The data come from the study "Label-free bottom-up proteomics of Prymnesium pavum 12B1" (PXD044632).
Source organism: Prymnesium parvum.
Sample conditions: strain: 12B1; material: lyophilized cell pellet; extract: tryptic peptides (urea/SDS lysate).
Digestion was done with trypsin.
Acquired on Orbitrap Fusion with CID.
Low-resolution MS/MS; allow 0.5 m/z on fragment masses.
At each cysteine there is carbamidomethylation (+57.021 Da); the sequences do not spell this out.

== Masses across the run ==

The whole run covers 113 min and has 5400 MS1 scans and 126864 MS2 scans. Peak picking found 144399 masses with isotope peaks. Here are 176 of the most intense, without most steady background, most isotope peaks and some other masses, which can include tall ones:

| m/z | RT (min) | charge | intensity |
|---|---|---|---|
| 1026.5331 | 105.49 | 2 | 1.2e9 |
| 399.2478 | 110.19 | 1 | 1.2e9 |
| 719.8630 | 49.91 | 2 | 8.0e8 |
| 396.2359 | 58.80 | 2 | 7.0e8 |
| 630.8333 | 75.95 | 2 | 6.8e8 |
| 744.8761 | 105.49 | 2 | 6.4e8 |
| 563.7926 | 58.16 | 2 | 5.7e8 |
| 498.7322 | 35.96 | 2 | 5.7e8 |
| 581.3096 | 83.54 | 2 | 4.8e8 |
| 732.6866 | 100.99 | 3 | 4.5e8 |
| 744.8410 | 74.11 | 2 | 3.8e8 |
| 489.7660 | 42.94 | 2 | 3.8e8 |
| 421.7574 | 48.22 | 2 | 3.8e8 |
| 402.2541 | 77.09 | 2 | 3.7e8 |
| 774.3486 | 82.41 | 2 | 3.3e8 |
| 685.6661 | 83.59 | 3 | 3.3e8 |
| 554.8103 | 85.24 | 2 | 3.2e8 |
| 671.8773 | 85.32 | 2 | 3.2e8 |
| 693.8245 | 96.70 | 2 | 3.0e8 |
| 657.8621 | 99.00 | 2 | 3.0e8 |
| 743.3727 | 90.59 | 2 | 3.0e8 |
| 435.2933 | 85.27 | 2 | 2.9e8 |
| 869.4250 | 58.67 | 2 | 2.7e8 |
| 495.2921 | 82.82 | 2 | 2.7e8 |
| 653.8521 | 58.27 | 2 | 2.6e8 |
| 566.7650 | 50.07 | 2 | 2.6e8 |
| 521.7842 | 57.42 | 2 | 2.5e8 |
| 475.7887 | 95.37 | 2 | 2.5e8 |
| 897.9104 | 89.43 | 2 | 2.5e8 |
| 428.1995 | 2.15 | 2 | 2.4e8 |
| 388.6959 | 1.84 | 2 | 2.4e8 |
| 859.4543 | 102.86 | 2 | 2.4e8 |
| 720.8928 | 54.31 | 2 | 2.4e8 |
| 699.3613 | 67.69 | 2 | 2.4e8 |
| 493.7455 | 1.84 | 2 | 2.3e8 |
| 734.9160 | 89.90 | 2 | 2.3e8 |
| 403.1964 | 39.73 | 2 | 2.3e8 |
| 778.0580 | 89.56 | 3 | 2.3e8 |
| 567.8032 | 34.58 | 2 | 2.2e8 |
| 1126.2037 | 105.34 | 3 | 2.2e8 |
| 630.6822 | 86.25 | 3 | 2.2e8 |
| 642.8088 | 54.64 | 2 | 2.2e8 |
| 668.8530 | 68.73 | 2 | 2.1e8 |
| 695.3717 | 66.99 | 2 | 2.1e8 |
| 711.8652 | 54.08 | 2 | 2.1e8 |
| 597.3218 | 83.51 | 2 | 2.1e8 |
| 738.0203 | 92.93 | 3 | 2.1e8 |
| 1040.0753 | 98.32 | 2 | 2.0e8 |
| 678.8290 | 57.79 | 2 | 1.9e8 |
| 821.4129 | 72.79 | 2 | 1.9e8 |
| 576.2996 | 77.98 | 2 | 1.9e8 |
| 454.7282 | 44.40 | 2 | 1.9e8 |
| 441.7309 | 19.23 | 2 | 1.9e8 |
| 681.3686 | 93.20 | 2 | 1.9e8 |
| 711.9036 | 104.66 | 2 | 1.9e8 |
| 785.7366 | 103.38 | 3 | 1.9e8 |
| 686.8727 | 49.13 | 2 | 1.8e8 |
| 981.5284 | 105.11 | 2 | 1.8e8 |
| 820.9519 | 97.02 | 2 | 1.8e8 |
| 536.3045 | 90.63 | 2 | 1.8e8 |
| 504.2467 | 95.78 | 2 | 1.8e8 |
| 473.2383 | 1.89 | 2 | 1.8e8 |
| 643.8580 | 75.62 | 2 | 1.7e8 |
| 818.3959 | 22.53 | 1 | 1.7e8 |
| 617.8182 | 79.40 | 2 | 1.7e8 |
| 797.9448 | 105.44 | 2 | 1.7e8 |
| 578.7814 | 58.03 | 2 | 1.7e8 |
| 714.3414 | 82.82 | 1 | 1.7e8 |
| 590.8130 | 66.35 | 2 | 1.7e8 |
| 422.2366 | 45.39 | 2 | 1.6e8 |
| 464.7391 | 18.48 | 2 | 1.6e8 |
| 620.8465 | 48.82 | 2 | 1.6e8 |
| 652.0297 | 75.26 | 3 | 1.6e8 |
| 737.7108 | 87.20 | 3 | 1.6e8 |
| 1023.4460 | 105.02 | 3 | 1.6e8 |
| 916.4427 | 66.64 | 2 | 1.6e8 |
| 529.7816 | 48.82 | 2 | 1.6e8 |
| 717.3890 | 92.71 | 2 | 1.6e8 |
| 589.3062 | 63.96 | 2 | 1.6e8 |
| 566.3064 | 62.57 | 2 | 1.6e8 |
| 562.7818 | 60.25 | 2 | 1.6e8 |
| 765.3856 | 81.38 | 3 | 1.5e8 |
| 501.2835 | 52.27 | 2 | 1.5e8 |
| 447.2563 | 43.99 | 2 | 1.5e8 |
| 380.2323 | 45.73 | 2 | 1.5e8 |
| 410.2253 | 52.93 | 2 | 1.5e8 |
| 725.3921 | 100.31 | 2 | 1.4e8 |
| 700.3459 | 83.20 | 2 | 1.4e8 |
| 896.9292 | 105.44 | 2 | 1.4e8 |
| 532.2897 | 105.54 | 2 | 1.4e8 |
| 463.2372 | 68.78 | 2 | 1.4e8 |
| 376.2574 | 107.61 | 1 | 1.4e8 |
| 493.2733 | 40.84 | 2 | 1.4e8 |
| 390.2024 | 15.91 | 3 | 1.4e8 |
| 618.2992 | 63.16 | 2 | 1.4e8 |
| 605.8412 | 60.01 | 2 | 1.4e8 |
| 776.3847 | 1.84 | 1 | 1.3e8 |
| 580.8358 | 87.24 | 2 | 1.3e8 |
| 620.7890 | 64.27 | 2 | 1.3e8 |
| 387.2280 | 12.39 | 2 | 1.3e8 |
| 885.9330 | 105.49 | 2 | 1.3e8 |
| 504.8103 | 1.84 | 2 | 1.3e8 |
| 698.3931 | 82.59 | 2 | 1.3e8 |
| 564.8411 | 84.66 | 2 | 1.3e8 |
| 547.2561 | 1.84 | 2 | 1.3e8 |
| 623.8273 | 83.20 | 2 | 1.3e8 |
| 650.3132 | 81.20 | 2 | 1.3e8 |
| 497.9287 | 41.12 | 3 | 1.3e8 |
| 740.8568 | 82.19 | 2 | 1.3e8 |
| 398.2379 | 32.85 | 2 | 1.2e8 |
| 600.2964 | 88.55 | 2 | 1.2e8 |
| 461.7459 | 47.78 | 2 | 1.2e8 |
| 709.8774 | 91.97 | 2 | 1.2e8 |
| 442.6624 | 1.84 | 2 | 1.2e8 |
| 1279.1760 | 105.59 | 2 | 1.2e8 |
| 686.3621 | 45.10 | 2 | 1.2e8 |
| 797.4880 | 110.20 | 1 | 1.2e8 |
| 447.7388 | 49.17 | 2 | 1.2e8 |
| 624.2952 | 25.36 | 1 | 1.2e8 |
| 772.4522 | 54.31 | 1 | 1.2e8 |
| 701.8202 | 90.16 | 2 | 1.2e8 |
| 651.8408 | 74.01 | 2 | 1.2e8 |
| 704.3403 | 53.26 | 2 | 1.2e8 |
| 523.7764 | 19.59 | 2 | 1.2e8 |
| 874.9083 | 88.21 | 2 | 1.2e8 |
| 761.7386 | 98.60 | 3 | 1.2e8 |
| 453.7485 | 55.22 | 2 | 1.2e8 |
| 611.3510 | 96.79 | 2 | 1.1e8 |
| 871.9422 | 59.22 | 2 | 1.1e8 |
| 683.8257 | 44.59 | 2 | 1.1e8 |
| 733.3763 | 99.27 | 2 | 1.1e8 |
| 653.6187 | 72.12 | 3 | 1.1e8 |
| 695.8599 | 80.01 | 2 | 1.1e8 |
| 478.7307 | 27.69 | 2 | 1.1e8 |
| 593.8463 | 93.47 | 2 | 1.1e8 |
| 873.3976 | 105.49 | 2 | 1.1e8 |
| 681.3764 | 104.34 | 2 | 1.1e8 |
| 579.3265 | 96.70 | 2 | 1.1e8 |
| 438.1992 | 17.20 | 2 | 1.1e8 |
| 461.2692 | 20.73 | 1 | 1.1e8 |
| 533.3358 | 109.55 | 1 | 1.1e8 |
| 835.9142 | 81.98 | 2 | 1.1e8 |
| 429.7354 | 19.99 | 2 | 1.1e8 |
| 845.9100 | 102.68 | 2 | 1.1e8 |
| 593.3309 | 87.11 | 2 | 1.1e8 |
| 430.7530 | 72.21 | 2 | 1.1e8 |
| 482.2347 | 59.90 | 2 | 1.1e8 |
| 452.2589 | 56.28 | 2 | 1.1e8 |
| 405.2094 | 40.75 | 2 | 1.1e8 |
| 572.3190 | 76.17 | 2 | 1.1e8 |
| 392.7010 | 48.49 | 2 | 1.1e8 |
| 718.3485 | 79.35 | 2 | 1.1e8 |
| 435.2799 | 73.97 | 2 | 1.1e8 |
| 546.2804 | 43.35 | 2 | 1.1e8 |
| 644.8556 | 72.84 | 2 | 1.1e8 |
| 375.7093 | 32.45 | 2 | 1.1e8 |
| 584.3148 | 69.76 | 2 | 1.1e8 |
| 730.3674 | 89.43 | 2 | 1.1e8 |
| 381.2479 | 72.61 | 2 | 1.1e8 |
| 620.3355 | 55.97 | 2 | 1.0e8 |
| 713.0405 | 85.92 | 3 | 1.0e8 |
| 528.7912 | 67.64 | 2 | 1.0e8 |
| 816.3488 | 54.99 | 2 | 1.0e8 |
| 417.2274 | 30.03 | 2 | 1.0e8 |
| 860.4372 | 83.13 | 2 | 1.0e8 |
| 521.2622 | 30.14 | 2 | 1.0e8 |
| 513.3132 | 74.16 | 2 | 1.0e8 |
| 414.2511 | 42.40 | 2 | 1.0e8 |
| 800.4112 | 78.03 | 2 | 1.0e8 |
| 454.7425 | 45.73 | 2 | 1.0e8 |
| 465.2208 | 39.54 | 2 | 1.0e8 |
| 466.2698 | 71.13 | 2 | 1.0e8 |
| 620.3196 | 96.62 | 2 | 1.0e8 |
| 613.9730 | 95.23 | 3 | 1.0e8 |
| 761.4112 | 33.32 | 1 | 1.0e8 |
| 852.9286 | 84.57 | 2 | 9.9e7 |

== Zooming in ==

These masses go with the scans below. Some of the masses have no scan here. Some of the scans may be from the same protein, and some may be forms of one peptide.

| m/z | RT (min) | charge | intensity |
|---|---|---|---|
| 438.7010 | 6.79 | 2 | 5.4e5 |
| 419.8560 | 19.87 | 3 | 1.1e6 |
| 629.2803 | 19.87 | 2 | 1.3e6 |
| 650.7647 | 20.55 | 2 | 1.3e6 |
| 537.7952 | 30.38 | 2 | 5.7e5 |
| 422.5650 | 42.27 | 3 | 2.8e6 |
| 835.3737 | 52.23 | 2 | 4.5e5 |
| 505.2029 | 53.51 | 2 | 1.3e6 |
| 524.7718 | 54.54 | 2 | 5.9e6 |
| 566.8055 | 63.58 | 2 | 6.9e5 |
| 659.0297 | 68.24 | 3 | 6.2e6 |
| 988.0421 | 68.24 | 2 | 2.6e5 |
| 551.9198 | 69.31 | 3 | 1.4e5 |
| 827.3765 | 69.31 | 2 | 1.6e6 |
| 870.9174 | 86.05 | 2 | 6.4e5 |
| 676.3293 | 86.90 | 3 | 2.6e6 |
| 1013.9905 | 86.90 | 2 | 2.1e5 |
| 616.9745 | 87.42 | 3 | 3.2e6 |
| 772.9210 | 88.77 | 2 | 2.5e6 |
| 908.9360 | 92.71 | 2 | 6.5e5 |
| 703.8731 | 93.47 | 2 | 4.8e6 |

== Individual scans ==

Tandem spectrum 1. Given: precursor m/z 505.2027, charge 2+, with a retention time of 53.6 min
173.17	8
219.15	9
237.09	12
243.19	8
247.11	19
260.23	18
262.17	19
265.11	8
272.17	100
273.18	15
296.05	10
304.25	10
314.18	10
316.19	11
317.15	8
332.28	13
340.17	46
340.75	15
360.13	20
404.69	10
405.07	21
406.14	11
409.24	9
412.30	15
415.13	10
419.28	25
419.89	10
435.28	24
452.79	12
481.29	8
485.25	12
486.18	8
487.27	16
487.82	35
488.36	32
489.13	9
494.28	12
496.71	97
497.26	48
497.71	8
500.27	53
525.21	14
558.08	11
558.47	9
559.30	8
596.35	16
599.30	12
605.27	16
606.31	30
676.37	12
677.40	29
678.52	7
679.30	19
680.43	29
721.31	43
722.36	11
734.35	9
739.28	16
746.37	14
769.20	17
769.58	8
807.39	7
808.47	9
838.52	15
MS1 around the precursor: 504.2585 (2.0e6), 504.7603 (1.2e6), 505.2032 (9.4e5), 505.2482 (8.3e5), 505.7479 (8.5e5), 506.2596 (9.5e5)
What each peak is: 304.25: y2, 419.28: y3, 605.27: y4, 676.37: y5, 807.39: y6, 405.07: b4, 316.19: b3-H2O
ID: DSMAWDER
Assignment confidence: 90%
From: Aminopeptidase N (AB1Y20_007280, A0AB34IX24)

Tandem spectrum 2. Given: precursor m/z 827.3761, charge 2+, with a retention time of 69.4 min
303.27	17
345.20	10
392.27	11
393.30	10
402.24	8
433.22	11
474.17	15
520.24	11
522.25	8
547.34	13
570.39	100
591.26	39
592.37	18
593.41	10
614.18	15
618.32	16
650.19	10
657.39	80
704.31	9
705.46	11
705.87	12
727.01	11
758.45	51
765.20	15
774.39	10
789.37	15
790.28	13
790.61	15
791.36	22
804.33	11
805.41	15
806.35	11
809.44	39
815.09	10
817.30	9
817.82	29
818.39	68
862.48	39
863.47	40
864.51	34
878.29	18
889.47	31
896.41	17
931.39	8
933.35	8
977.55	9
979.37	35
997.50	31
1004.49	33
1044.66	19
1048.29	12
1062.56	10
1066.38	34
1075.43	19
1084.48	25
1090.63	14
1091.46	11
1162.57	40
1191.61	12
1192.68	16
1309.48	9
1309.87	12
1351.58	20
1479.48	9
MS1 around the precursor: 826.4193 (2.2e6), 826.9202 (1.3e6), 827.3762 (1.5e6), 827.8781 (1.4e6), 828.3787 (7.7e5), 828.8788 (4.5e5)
What each peak is: 303.27: y2, 402.24: y3, 570.39: y5, 657.39: y6, 758.45: y7, 889.47: y8, 1004.49: y9, 1075.43: y10, 1162.57: y11, 705.87: y13^2+, 345.20: b3, 650.19: b6, 765.20: b7, 896.41: b8, 997.50: b9, 1084.48: b10, 1351.58: b13, 474.17: b4-H2O, 878.29: b8-H2O, 979.37: b9-H2O, 1066.38: b10-H2O, 818.39: precursor-H2O^2+
ID: DQTFSADMTSPAVQR
Assignment confidence: 99%
From: Aminopeptidase N (AB1Y20_007280, A0AB34IX24)

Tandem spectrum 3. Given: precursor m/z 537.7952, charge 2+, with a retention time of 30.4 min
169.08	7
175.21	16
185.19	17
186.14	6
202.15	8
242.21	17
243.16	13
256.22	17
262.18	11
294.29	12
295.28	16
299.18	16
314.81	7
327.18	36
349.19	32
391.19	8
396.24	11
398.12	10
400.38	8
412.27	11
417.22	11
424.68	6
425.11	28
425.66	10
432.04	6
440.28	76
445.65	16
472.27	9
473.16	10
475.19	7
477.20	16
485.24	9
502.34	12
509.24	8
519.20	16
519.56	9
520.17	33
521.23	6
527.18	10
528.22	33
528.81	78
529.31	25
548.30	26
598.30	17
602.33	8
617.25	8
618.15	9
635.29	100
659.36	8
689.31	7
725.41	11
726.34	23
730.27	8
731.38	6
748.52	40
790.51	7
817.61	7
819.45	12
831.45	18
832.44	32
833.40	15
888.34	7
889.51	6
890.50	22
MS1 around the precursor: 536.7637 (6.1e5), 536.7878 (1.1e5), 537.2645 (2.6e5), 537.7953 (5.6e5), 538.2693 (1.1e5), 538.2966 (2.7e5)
What each peak is: 175.21: y1, 262.18: y2, 349.19: y3, 477.20: y4, 548.30: y5, 635.29: y6, 748.52: y7, 819.45: y8, 890.50: y9, 185.19: b2, 256.22: b3, 327.18: b4, 440.28: b5, 527.18: b6, 598.30: b7, 726.34: b8, 509.24: b6-H2O, 299.18: a4, 412.27: a5, 528.81: precursor-H2O^2+
ID: IAAAISAQSSR
Assignment confidence: 99%
From: AAA+ ATPase domain-containing protein (AB1Y20_002245, A0AB34JAK7)

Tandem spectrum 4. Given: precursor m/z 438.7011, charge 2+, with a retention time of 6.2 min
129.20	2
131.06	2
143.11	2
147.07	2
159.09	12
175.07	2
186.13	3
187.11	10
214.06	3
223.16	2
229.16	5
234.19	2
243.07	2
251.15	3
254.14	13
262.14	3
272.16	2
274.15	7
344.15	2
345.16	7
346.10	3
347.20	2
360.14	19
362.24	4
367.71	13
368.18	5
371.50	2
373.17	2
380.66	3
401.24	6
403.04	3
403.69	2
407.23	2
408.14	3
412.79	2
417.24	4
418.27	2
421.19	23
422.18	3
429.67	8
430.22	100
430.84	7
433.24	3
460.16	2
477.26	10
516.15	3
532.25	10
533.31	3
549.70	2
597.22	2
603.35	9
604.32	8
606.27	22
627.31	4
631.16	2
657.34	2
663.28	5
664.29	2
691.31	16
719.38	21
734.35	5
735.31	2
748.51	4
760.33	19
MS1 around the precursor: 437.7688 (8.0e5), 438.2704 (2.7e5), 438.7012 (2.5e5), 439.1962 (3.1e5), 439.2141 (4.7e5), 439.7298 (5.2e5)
What each peak is: 175.07: y1, 417.24: y4, 532.25: y5, 603.35: y6, 734.35: y7, 367.71: y7^2+, 274.15: b3, 345.16: b4, 460.16: b5, 214.06: y2-H2O, 627.31: b7-H2O, 429.67: precursor-H2O^2+, 533.31: y5 isotope, 735.31: y7 isotope
ID: AAMADANGR
Assignment confidence: 99%
From: Aminopeptidase N (AB1Y20_007280, A0AB34IX24)

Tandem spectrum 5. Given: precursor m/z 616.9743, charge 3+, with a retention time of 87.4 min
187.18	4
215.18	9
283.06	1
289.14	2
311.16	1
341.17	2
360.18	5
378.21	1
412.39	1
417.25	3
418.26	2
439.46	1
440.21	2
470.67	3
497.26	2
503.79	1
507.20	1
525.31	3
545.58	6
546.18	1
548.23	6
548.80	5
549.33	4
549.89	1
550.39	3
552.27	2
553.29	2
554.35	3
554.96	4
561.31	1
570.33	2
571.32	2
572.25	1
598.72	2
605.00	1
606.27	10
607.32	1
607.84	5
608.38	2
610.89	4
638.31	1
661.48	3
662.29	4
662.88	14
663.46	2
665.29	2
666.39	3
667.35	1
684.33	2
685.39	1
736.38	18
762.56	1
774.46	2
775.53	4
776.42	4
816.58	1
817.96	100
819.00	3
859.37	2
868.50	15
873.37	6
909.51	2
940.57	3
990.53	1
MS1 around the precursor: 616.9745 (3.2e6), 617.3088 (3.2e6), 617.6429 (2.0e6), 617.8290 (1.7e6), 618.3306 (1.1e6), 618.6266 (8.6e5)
What each peak is: 940.57: y8, 470.67: y8^2+, 548.80: y9^2+, 606.27: y10^2+, 662.88: y11^2+, 736.38: y12^2+, 817.96: y13^2+, 868.50: y14^2+, 215.18: b2, 525.31: b4, 610.89: b10^2+, 360.18: b3-H2O, 187.18: a2
ID: ITYFLDRPDVMSTYK
Assignment confidence: 99%
From: Aminopeptidase N (AB1Y20_007280, A0AB34IX24)

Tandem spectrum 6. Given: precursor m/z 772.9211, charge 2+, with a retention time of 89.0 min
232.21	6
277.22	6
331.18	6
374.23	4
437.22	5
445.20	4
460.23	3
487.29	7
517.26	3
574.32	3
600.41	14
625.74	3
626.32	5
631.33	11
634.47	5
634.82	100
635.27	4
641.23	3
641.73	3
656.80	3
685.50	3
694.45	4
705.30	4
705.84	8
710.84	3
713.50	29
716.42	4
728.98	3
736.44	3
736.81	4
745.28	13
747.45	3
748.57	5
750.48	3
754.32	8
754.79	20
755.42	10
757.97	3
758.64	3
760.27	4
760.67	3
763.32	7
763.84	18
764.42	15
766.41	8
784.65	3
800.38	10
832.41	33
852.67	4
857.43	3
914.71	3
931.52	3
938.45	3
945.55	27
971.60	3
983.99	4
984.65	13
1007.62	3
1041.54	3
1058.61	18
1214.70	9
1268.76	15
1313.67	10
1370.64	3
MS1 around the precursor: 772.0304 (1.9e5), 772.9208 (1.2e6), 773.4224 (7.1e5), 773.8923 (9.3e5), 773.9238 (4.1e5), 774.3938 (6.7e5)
What each peak is: 232.21: y2, 331.18: y3, 460.23: y4, 574.32: y5, 631.33: y6, 745.28: y7, 832.41: y8, 945.55: y9, 1058.61: y10, 1268.76: y12, 634.82: y12^2+, 716.42: y13^2+, 277.22: b2, 374.23: b3, 487.29: b4, 600.41: b5, 713.50: b6, 800.38: b7, 914.71: b8, 971.60: b9, 1214.70: b11, 1313.67: b12, 1370.64: b13, 1041.54: y10-NH3, 685.50: a6, 763.84: precursor-H2O^2+
ID: LYPILLSNGNEVGR
Assignment confidence: 99%
From: Aminopeptidase N (AB1Y20_007280, A0AB34IX24)

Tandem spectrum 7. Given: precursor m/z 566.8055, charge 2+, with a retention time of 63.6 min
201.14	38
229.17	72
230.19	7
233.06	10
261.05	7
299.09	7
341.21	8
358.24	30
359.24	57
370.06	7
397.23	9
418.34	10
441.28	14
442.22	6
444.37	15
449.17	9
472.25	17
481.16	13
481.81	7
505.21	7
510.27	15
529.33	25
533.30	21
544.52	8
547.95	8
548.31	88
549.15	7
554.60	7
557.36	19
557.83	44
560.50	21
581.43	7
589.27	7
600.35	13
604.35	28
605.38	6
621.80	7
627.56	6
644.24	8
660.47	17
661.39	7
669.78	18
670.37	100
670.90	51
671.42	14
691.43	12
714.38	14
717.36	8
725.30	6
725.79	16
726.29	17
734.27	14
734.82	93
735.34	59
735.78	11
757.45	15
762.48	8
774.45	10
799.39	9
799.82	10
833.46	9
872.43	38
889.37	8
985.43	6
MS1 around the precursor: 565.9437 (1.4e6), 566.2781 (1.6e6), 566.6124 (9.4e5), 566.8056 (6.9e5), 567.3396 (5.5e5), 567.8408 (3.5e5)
What each peak is: 359.24: y3, 472.25: y4, 529.33: y5, 600.35: y6, 714.38: y7, 872.43: y9, 510.27: y10^2+, 261.05: b2, 533.30: b5, 604.35: b6, 661.39: b7, 774.45: b8, 341.21: y3-H2O, 644.24: b7-NH3, 757.45: b8-NH3, 505.21: a5, 557.83: precursor-H2O^2+, 605.38: b6 isotope
ID: LFSANAGLPSR
Assignment confidence: 99%
From: AAA+ ATPase domain-containing protein (AB1Y20_002245, A0AB34JAK7)

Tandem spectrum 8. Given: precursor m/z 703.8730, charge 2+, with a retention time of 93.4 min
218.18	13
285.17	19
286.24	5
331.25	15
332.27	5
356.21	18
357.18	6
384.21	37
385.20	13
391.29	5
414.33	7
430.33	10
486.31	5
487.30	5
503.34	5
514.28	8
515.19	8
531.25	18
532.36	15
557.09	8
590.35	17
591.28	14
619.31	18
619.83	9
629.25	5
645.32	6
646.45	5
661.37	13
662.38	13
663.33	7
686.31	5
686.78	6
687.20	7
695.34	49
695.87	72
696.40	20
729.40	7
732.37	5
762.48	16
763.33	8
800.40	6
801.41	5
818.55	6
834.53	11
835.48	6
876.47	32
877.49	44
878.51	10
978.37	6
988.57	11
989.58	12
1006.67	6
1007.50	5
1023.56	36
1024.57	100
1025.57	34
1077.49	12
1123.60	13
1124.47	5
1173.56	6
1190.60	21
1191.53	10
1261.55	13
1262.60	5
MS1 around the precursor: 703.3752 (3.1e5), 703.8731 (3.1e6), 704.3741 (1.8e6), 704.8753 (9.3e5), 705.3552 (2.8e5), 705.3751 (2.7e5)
What each peak is: 218.18: y2, 331.25: y3, 430.33: y4, 590.35: y5, 661.37: y6, 762.48: y7, 876.47: y8, 1023.56: y9, 619.31: y11^2+, 285.17: b3, 384.21: b4, 531.25: b5, 645.32: b6, 514.28: b5-NH3, 729.40: b7-NH3, 800.40: b8-NH3, 356.21: a4, 503.34: a5, 695.34: precursor-H2O^2+, 385.20: b4 isotope, 763.33: y7 isotope
ID: GLNVFNTACVLAK
Assignment confidence: 99%
From: Aminopeptidase N (AB1Y20_007280, A0AB34IX24)

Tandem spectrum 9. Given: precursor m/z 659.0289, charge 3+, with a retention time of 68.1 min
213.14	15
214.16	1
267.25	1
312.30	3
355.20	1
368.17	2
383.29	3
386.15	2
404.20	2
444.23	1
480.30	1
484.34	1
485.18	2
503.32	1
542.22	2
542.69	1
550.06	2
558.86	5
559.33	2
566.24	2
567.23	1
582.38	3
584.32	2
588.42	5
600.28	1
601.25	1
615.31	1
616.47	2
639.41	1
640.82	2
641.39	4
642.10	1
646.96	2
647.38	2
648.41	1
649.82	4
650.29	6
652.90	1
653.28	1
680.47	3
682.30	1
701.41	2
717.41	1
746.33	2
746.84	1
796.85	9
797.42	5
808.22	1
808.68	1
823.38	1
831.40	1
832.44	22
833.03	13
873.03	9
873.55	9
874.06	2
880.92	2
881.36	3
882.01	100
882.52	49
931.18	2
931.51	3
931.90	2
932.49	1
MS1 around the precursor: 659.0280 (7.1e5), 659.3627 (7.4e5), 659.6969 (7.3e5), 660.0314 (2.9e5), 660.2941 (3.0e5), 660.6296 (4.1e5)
What each peak is: 680.47: y6, 796.85: y14^2+, 832.44: y15^2+, 882.01: y16^2+, 588.42: y16^3+, 931.51: y17^2+, 213.14: b2, 312.30: b3, 383.29: b4, 873.03: y16-H2O^2+
ID: IVVATKPQDNTQLSGLYK
Assignment confidence: 99%
From: Aminopeptidase N (AB1Y20_007280, A0AB34IX24)

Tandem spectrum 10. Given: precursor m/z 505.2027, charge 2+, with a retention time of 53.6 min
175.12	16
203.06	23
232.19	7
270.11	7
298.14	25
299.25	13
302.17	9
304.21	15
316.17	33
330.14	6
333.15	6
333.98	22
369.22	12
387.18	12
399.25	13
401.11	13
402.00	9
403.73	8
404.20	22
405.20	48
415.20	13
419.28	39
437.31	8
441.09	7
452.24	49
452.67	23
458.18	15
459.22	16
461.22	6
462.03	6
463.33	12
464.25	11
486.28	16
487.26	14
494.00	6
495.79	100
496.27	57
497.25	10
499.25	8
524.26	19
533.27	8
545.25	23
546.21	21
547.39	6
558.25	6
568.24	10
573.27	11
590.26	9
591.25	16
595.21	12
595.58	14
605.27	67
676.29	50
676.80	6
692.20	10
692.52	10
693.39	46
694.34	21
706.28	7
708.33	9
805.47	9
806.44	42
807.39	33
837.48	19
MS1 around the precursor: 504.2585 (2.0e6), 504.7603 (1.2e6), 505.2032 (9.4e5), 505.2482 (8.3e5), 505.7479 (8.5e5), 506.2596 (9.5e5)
Same precursor as scan 1 and at about the same time. The peaks in common include that scan's b4, y2, y3, y4, y5 and y6.
What each peak is: 304.21: y2, 419.28: y3, 605.27: y4, 676.29: y5, 807.39: y6, 404.20: y6^2+, 203.06: b2, 333.98: b3, 405.20: b4, 591.25: b5, 706.28: b6, 316.17: b3-H2O, 387.18: b4-H2O, 573.27: b5-H2O, 175.12: y1 or a2, 496.27: precursor-H2O^2+
ID: DSMAWDER
Assignment confidence: 99%
From: Aminopeptidase N (AB1Y20_007280, A0AB34IX24)

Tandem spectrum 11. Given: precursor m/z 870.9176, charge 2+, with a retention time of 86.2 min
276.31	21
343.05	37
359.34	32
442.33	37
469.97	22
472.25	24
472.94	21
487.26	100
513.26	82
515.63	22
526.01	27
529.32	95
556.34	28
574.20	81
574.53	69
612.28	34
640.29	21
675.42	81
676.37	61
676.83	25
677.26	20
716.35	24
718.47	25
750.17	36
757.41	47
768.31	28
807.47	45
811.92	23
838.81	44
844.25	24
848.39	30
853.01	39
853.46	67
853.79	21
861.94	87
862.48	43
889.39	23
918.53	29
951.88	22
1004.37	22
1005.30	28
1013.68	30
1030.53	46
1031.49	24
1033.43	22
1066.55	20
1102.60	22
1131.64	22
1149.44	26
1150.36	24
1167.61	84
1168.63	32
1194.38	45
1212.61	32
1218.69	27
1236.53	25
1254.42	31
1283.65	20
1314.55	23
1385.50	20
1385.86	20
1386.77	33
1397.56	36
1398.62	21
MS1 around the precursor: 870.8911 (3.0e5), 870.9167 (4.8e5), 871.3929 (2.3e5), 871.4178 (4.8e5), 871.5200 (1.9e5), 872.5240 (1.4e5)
What each peak is: 276.31: y2, 487.26: y4, 675.42: y6, 1004.37: y9, 1167.61: y10, 1314.55: y11, 1385.86: y12, 750.17: y13^2+, 1066.55: b9, 848.39: b7-H2O, 1236.53: b11-H2O, 556.34: b5-H2O or y5-H2O, 574.20: y5 or b5, 1149.44: b10-H2O or y10-H2O, 861.94: precursor-H2O^2+, 1168.63: y10 isotope
ID: ELLAM(+15.99)YESLTSPNEK
Assignment confidence: 99%
From: Aminopeptidase N (AB1Y20_007280, A0AB34IX24)

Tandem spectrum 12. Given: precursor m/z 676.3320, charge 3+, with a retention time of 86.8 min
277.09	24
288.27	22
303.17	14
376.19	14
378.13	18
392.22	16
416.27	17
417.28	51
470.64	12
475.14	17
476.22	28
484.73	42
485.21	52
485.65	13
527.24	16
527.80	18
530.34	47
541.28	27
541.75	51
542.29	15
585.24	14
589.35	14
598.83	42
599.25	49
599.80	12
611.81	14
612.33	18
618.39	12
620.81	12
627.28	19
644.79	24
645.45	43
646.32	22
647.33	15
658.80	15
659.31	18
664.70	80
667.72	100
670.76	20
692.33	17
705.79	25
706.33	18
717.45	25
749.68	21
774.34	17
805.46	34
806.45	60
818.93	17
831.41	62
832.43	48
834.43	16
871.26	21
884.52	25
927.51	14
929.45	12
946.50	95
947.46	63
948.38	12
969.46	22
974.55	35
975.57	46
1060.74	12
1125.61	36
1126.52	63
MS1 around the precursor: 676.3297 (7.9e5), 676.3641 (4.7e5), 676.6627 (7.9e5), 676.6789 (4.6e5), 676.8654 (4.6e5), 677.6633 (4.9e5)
What each peak is: 288.27: y2, 417.28: y3, 530.34: y4, 645.45: y5, 831.41: y7, 416.27: y7^2+, 946.50: y8, 611.81: y10^2+, 692.33: b8, 805.46: b9, 485.21: b10^2+, 541.75: b11^2+, 599.25: b12^2+, 627.28: b13^2+, 749.68: b15^2+, 929.45: y8-NH3, 392.22: b4-H2O, 618.39: b13-H2O^2+, 774.34: y6 or y14^2+, 646.32: y5 isotope, 947.46: y8 isotope
ID: SNHAAGGPLYLDGEDLELR
Assignment confidence: 99%
From: Aminopeptidase N (AB1Y20_007280, A0AB34IX24)

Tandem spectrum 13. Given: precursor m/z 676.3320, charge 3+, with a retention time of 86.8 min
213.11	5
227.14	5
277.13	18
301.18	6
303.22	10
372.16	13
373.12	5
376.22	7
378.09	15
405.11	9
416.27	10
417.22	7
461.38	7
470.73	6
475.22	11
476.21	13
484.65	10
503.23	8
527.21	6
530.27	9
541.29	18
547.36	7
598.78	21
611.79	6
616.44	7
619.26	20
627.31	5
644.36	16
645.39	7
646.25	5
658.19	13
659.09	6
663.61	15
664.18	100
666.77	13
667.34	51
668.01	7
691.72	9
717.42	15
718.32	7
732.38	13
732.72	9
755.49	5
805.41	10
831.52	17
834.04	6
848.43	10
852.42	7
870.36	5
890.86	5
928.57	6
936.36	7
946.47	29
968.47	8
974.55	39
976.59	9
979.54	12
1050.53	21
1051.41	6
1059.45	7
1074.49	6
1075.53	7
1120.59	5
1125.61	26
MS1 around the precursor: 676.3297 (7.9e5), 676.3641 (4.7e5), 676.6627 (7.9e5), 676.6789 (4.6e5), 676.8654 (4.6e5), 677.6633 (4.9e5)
The same precursor as scan 12 and at about the same time. Recurring here: that scan's b9, b11^2+, b12^2+, y7, y7^2+, y8 and y10^2+.
What each peak is: 831.52: y7, 416.27: y7^2+, 946.47: y8, 1059.45: y9, 611.79: y10^2+, 805.41: b9, 968.47: b10, 484.65: b10^2+, 541.29: b11^2+, 598.78: b12^2+, 691.72: b14^2+, 870.36: b17^2+, 928.57: y8-H2O, 530.27: y4 or y9^2+
ID: SNHAAGGPLYLDGEDLELR
Assignment confidence: 99%
From: Aminopeptidase N (AB1Y20_007280, A0AB34IX24)

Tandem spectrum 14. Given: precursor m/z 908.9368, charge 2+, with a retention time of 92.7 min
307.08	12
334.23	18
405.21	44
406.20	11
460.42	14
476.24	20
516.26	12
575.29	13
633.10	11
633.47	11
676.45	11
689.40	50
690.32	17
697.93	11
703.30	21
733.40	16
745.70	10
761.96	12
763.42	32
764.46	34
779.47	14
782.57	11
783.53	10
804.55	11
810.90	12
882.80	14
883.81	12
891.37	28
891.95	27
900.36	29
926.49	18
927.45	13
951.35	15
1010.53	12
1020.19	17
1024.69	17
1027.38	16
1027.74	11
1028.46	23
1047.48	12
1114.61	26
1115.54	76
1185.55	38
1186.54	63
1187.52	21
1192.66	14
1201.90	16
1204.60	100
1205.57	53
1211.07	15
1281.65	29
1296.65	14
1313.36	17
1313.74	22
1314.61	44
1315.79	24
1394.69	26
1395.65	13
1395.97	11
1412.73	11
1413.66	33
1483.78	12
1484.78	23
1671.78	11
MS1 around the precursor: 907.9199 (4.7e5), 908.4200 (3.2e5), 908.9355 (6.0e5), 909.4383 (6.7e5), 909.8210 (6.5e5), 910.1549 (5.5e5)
What each peak is: 460.42: y4, 575.29: y5, 676.45: y6, 763.42: y7, 926.49: y8, 1027.38: y9, 1114.61: y10, 1185.55: y11, 1313.74: y12, 1412.73: y13, 1483.78: y14, 334.23: b2, 405.21: b3, 703.30: b6, 891.37: b8, 1010.53: y9-NH3, 1296.65: y12-NH3, 1394.69: y13-H2O, 476.24: a4, 406.20: b3 isotope, 927.45: y8 isotope, 1395.65: y13-H2O isotope
ID: WFAVQASTYSTDALEK
Assignment confidence: 99%
From: Aminopeptidase N (AB1Y20_007280, A0AB34IX24)

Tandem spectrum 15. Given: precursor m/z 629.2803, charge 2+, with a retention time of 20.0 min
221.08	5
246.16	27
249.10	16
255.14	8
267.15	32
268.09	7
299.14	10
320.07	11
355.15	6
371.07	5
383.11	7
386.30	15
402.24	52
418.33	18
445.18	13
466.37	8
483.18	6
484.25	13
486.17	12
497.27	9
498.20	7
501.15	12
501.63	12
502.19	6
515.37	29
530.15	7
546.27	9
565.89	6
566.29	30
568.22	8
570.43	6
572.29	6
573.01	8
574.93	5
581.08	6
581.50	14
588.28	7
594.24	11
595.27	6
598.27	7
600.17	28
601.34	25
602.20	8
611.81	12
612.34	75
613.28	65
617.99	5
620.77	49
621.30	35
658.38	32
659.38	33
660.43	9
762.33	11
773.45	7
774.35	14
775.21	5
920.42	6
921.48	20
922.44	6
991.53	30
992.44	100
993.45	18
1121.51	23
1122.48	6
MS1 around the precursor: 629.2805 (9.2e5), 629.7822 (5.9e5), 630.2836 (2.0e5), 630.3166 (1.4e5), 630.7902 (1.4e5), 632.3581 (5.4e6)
What each peak is: 386.30: y3, 601.34: y5, 658.38: y6, 773.45: y7, 920.42: y8, 991.53: y9, 267.15: b2, 600.17: b5, 483.18: y4-NH3, 249.10: b2-H2O, 572.29: a5, 620.77: precursor-H2O^2+, 602.20: y5 isotope
ID: HEAFDGTNPNR
Assignment confidence: 99%
From: Aminopeptidase N (AB1Y20_007280, A0AB34IX24)

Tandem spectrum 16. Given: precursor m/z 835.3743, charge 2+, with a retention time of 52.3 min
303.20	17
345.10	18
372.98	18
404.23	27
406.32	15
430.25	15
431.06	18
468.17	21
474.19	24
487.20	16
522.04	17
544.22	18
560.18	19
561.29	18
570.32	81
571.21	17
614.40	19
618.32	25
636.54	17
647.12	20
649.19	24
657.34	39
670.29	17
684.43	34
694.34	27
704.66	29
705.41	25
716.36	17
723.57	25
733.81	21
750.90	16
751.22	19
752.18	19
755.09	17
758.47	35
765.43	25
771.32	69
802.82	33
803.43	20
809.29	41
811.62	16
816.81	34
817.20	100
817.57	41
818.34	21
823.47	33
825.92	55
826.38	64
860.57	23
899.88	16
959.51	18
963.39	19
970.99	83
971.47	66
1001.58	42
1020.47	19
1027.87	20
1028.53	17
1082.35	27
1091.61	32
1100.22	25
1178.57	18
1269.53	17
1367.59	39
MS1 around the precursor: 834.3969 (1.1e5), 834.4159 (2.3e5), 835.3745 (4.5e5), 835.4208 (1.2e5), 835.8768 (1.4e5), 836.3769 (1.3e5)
Relative to scan 2, the neutral mass is about 16.00 Da heavier. Shared peaks include scan 2's b3, b7, y2, y5, y6 and y7. Moved by the same mass: that scan's b13 to 1367.59, y9 to 1020.47, y10 to 1091.61, y11 to 1178.57.
What each peak is: 303.20: y2, 570.32: y5, 657.34: y6, 758.47: y7, 1020.47: y9, 1091.61: y10, 1178.57: y11, 345.10: b3, 765.43: b7, 1367.59: b13, 474.19: b4-H2O, 1082.35: b10-H2O, 826.38: precursor-H2O^2+, 571.21: y5 isotope
ID: DQTFSADM(+15.99)TSPAVQR
Assignment confidence: 99%
From: Aminopeptidase N (AB1Y20_007280, A0AB34IX24)

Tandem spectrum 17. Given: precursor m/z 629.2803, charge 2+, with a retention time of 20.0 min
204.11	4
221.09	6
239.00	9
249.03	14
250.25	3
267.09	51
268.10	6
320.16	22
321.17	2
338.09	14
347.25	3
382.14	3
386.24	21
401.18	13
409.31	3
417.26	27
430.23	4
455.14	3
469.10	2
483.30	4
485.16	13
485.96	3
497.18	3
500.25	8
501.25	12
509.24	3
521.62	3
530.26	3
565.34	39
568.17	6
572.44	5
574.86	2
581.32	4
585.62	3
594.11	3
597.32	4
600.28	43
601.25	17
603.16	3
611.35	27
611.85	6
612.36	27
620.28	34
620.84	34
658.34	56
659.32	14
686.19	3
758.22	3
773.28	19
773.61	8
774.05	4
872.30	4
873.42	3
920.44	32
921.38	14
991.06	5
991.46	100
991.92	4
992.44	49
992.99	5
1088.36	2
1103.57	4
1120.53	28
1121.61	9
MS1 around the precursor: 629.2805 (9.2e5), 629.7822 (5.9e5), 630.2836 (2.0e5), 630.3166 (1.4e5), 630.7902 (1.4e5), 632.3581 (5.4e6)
Same precursor as scan 15 and at about the same time. The peaks in common include scan 15's b2, b5, y3, y6, y7, y8 and y9.
What each peak is: 386.24: y3, 500.25: y4, 658.34: y6, 773.28: y7, 920.44: y8, 991.46: y9, 1120.53: y10, 267.09: b2, 338.09: b3, 485.16: b4, 600.28: b5, 758.22: b7, 872.30: b8, 483.30: y4-NH3, 1103.57: y10-NH3, 249.03: b2-H2O, 320.16: b3-H2O, 239.00: a2, 620.28: precursor-H2O^2+, 659.32: y6 isotope, 873.42: b8 isotope, 921.38: y8 isotope, 1121.61: y10 isotope
ID: HEAFDGTNPNR
Assignment confidence: 99%
From: Aminopeptidase N (AB1Y20_007280, A0AB34IX24)

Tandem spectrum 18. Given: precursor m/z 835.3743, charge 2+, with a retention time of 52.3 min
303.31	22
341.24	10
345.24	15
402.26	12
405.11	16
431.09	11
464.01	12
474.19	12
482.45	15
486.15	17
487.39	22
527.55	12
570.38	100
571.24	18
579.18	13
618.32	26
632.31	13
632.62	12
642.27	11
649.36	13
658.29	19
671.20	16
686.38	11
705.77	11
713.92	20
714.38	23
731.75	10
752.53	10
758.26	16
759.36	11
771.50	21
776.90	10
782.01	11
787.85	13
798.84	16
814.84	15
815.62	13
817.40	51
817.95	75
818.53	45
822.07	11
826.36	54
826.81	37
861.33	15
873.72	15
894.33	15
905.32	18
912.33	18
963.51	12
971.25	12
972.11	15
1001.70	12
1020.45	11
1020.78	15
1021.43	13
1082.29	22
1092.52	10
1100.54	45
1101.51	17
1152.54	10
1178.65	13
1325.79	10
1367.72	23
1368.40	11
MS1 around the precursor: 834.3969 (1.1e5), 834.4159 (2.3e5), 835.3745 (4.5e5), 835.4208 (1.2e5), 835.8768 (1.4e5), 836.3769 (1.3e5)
The same precursor as scan 16 and at about the same time. The peaks in common include scan 16's b3, b13, y2, y5, y7, y9 and y11.
What each peak is: 303.31: y2, 402.26: y3, 570.38: y5, 758.26: y7, 905.32: y8, 1020.45: y9, 1178.65: y11, 1325.79: y12, 713.92: y13^2+, 345.24: b3, 579.18: b5, 912.33: b8, 1100.54: b10, 1367.72: b13, 474.19: b4-H2O, 632.31: b6-H2O, 894.33: b8-H2O, 826.36: precursor-H2O^2+, 571.24: y5 isotope, 1101.51: b10 isotope
ID: DQTFSADM(+15.99)TSPAVQR
Assignment confidence: 99%
From: Aminopeptidase N (AB1Y20_007280, A0AB34IX24)

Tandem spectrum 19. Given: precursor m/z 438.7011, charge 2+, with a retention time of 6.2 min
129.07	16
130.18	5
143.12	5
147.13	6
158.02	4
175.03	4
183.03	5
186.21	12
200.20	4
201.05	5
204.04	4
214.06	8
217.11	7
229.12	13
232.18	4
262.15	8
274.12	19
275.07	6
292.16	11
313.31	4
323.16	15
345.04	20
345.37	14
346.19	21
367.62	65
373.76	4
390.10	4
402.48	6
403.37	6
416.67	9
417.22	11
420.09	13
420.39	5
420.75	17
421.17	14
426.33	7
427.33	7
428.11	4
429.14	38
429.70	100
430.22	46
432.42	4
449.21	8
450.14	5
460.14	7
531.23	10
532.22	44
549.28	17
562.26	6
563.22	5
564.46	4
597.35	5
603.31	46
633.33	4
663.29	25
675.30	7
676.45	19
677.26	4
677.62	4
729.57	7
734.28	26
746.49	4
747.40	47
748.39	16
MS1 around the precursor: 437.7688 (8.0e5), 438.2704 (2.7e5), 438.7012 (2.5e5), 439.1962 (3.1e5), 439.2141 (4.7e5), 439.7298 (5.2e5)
Same precursor as scan 4 and at about the same time. The peaks in common include that scan's b4, b5, y1, y4, y5, y6, y7 and y7^2+.
What each peak is: 175.03: y1, 232.18: y2, 346.19: y3, 417.22: y4, 532.22: y5, 603.31: y6, 734.28: y7, 367.62: y7^2+, 143.12: b2, 274.12: b3, 345.04: b4, 460.14: b5, 531.23: b6, 214.06: y2-H2O, 429.70: precursor-H2O^2+
ID: AAMADANGR
Assignment confidence: 99%
From: Aminopeptidase N (AB1Y20_007280, A0AB34IX24)

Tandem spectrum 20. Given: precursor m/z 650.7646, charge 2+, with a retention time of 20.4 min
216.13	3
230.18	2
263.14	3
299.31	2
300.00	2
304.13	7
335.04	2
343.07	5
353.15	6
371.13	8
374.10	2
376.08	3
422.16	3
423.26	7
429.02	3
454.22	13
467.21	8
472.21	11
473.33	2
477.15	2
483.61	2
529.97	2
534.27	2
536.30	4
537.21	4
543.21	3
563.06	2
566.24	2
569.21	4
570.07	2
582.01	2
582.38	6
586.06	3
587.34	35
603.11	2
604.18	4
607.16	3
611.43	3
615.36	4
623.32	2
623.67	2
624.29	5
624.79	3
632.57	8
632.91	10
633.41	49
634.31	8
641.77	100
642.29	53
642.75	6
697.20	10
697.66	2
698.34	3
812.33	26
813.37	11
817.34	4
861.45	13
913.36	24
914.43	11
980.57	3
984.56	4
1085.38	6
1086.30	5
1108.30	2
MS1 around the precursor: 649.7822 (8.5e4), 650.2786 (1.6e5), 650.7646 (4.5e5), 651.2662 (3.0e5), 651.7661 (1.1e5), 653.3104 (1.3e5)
What each peak is: 304.13: y2, 467.21: y3, 582.38: y4, 697.20: y5, 812.33: y6, 913.36: y7, 1085.38: y9, 543.21: y9^2+, 216.13: b2, 604.18: b6, 371.13: b4-NH3, 472.21: b5-NH3, 817.34: b8-NH3, 1108.30: b10-H2O, 641.77: precursor-H2O^2+, 473.33: b5-NH3 isotope, 813.37: y6 isotope, 914.43: y7 isotope, 1086.30: y9 isotope
ID: QSTATDDDYER
Assignment confidence: 99%
From: Aminopeptidase N (AB1Y20_007280, A0AB34IX24)

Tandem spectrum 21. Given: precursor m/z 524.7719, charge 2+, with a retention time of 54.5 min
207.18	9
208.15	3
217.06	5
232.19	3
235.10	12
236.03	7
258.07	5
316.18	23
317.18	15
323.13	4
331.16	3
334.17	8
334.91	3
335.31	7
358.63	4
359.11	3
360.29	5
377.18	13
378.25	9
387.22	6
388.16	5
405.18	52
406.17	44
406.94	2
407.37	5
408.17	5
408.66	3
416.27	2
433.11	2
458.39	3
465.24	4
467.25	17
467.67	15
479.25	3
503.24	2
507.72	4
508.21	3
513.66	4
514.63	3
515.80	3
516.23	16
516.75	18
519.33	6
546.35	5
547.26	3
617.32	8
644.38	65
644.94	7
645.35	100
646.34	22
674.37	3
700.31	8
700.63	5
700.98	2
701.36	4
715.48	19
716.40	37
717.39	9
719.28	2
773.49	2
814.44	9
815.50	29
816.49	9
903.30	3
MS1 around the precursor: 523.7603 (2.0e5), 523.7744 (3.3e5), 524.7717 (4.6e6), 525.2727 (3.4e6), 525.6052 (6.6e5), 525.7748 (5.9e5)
What each peak is: 232.19: y2, 331.16: y3, 644.38: y6, 715.48: y7, 814.44: y8, 235.10: b2, 334.17: b3, 405.18: b4, 217.06: b2-H2O, 316.18: b3-H2O, 387.22: b4-H2O, 700.31: b7-H2O, 207.18: a2, 377.18: a4, 516.75: precursor-NH3^2+
ID: FSVAPSEVGR
Assignment confidence: 99%
From: Aminopeptidase N (AB1Y20_007280, A0AB34IX24)

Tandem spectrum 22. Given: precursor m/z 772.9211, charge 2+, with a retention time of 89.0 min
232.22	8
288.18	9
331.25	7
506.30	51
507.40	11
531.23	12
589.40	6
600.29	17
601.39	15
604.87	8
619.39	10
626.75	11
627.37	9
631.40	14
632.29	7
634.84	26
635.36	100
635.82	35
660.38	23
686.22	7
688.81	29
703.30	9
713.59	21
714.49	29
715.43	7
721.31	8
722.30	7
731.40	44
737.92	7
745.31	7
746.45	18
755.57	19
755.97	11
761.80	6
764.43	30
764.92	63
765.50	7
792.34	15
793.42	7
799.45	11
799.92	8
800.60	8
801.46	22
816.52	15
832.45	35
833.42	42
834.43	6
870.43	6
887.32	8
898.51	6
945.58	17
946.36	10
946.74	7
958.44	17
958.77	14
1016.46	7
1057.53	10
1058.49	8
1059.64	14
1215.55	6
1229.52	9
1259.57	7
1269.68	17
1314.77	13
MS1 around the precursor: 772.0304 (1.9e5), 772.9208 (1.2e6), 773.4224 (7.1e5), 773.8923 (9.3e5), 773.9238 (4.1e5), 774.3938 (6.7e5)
Same precursor as scan 6 and at about the same time. The peaks in common include that scan's b7, y2, y3, y6, y7, y8, y9 and y12^2+.
What each peak is: 232.22: y2, 331.25: y3, 631.40: y6, 745.31: y7, 832.45: y8, 945.58: y9, 634.84: y12^2+, 713.59: b6, 800.60: b7, 632.29: y6 isotope
ID: LYPILLSNGNEVGR
Assignment confidence: 99%
From: Aminopeptidase N (AB1Y20_007280, A0AB34IX24)

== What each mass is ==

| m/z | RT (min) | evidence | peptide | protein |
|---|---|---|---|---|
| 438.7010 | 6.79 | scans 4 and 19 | AAMADANGR | Aminopeptidase N (A0AB34IX24) |
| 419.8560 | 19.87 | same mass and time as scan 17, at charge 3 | HEAFDGTNPNR | Aminopeptidase N (A0AB34IX24) |
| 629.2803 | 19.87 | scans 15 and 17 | HEAFDGTNPNR | Aminopeptidase N (A0AB34IX24) |
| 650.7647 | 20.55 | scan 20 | QSTATDDDYER | Aminopeptidase N (A0AB34IX24) |
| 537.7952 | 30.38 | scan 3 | IAAAISAQSSR | AAA+ ATPase domain-containing protein (A0AB34JAK7) |
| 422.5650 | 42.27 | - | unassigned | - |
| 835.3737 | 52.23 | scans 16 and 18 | DQTFSADM(+15.99)TSPAVQR | Aminopeptidase N (A0AB34IX24) |
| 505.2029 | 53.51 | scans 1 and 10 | DSMAWDER | Aminopeptidase N (A0AB34IX24) |
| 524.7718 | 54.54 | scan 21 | FSVAPSEVGR | Aminopeptidase N (A0AB34IX24) |
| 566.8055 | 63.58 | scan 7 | LFSANAGLPSR | AAA+ ATPase domain-containing protein (A0AB34JAK7) |
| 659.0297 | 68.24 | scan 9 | IVVATKPQDNTQLSGLYK | Aminopeptidase N (A0AB34IX24) |
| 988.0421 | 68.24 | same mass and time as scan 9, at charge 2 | IVVATKPQDNTQLSGLYK | Aminopeptidase N (A0AB34IX24) |
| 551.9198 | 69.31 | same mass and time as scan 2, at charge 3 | DQTFSADMTSPAVQR | Aminopeptidase N (A0AB34IX24) |
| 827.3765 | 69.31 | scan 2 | DQTFSADMTSPAVQR | Aminopeptidase N (A0AB34IX24) |
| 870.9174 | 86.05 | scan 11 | ELLAM(+15.99)YESLTSPNEK | Aminopeptidase N (A0AB34IX24) |
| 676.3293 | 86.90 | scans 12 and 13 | SNHAAGGPLYLDGEDLELR | Aminopeptidase N (A0AB34IX24) |
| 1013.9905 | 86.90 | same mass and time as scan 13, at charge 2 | SNHAAGGPLYLDGEDLELR | Aminopeptidase N (A0AB34IX24) |
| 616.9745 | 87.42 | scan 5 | ITYFLDRPDVMSTYK | Aminopeptidase N (A0AB34IX24) |
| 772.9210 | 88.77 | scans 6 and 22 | LYPILLSNGNEVGR | Aminopeptidase N (A0AB34IX24) |
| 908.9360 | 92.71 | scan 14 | WFAVQASTYSTDALEK | Aminopeptidase N (A0AB34IX24) |
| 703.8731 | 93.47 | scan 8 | GLNVFNTACVLAK | Aminopeptidase N (A0AB34IX24) |

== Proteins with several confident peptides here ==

- Scans 1, 2, 4, 5, 6, 8, 9, 10, 11, 12, 13, 14, 15, 16, 17, 18, 19, 20, 21 and 22: 13 peptides of Aminopeptidase N (AB1Y20_007280, A0AB34IX24). These scans cover residues 73-91, 129-146, 163-177, 186-199, 267-274, 302-325, 362-376, 458-466, 687-711, 785-800 and 807-817 of its 907 residues.
- Scans 3 and 7: 2 peptides of AAA+ ATPase domain-containing protein (AB1Y20_002245, A0AB34JAK7). These scans cover residues 270-280 and 342-352 of its 411 residues.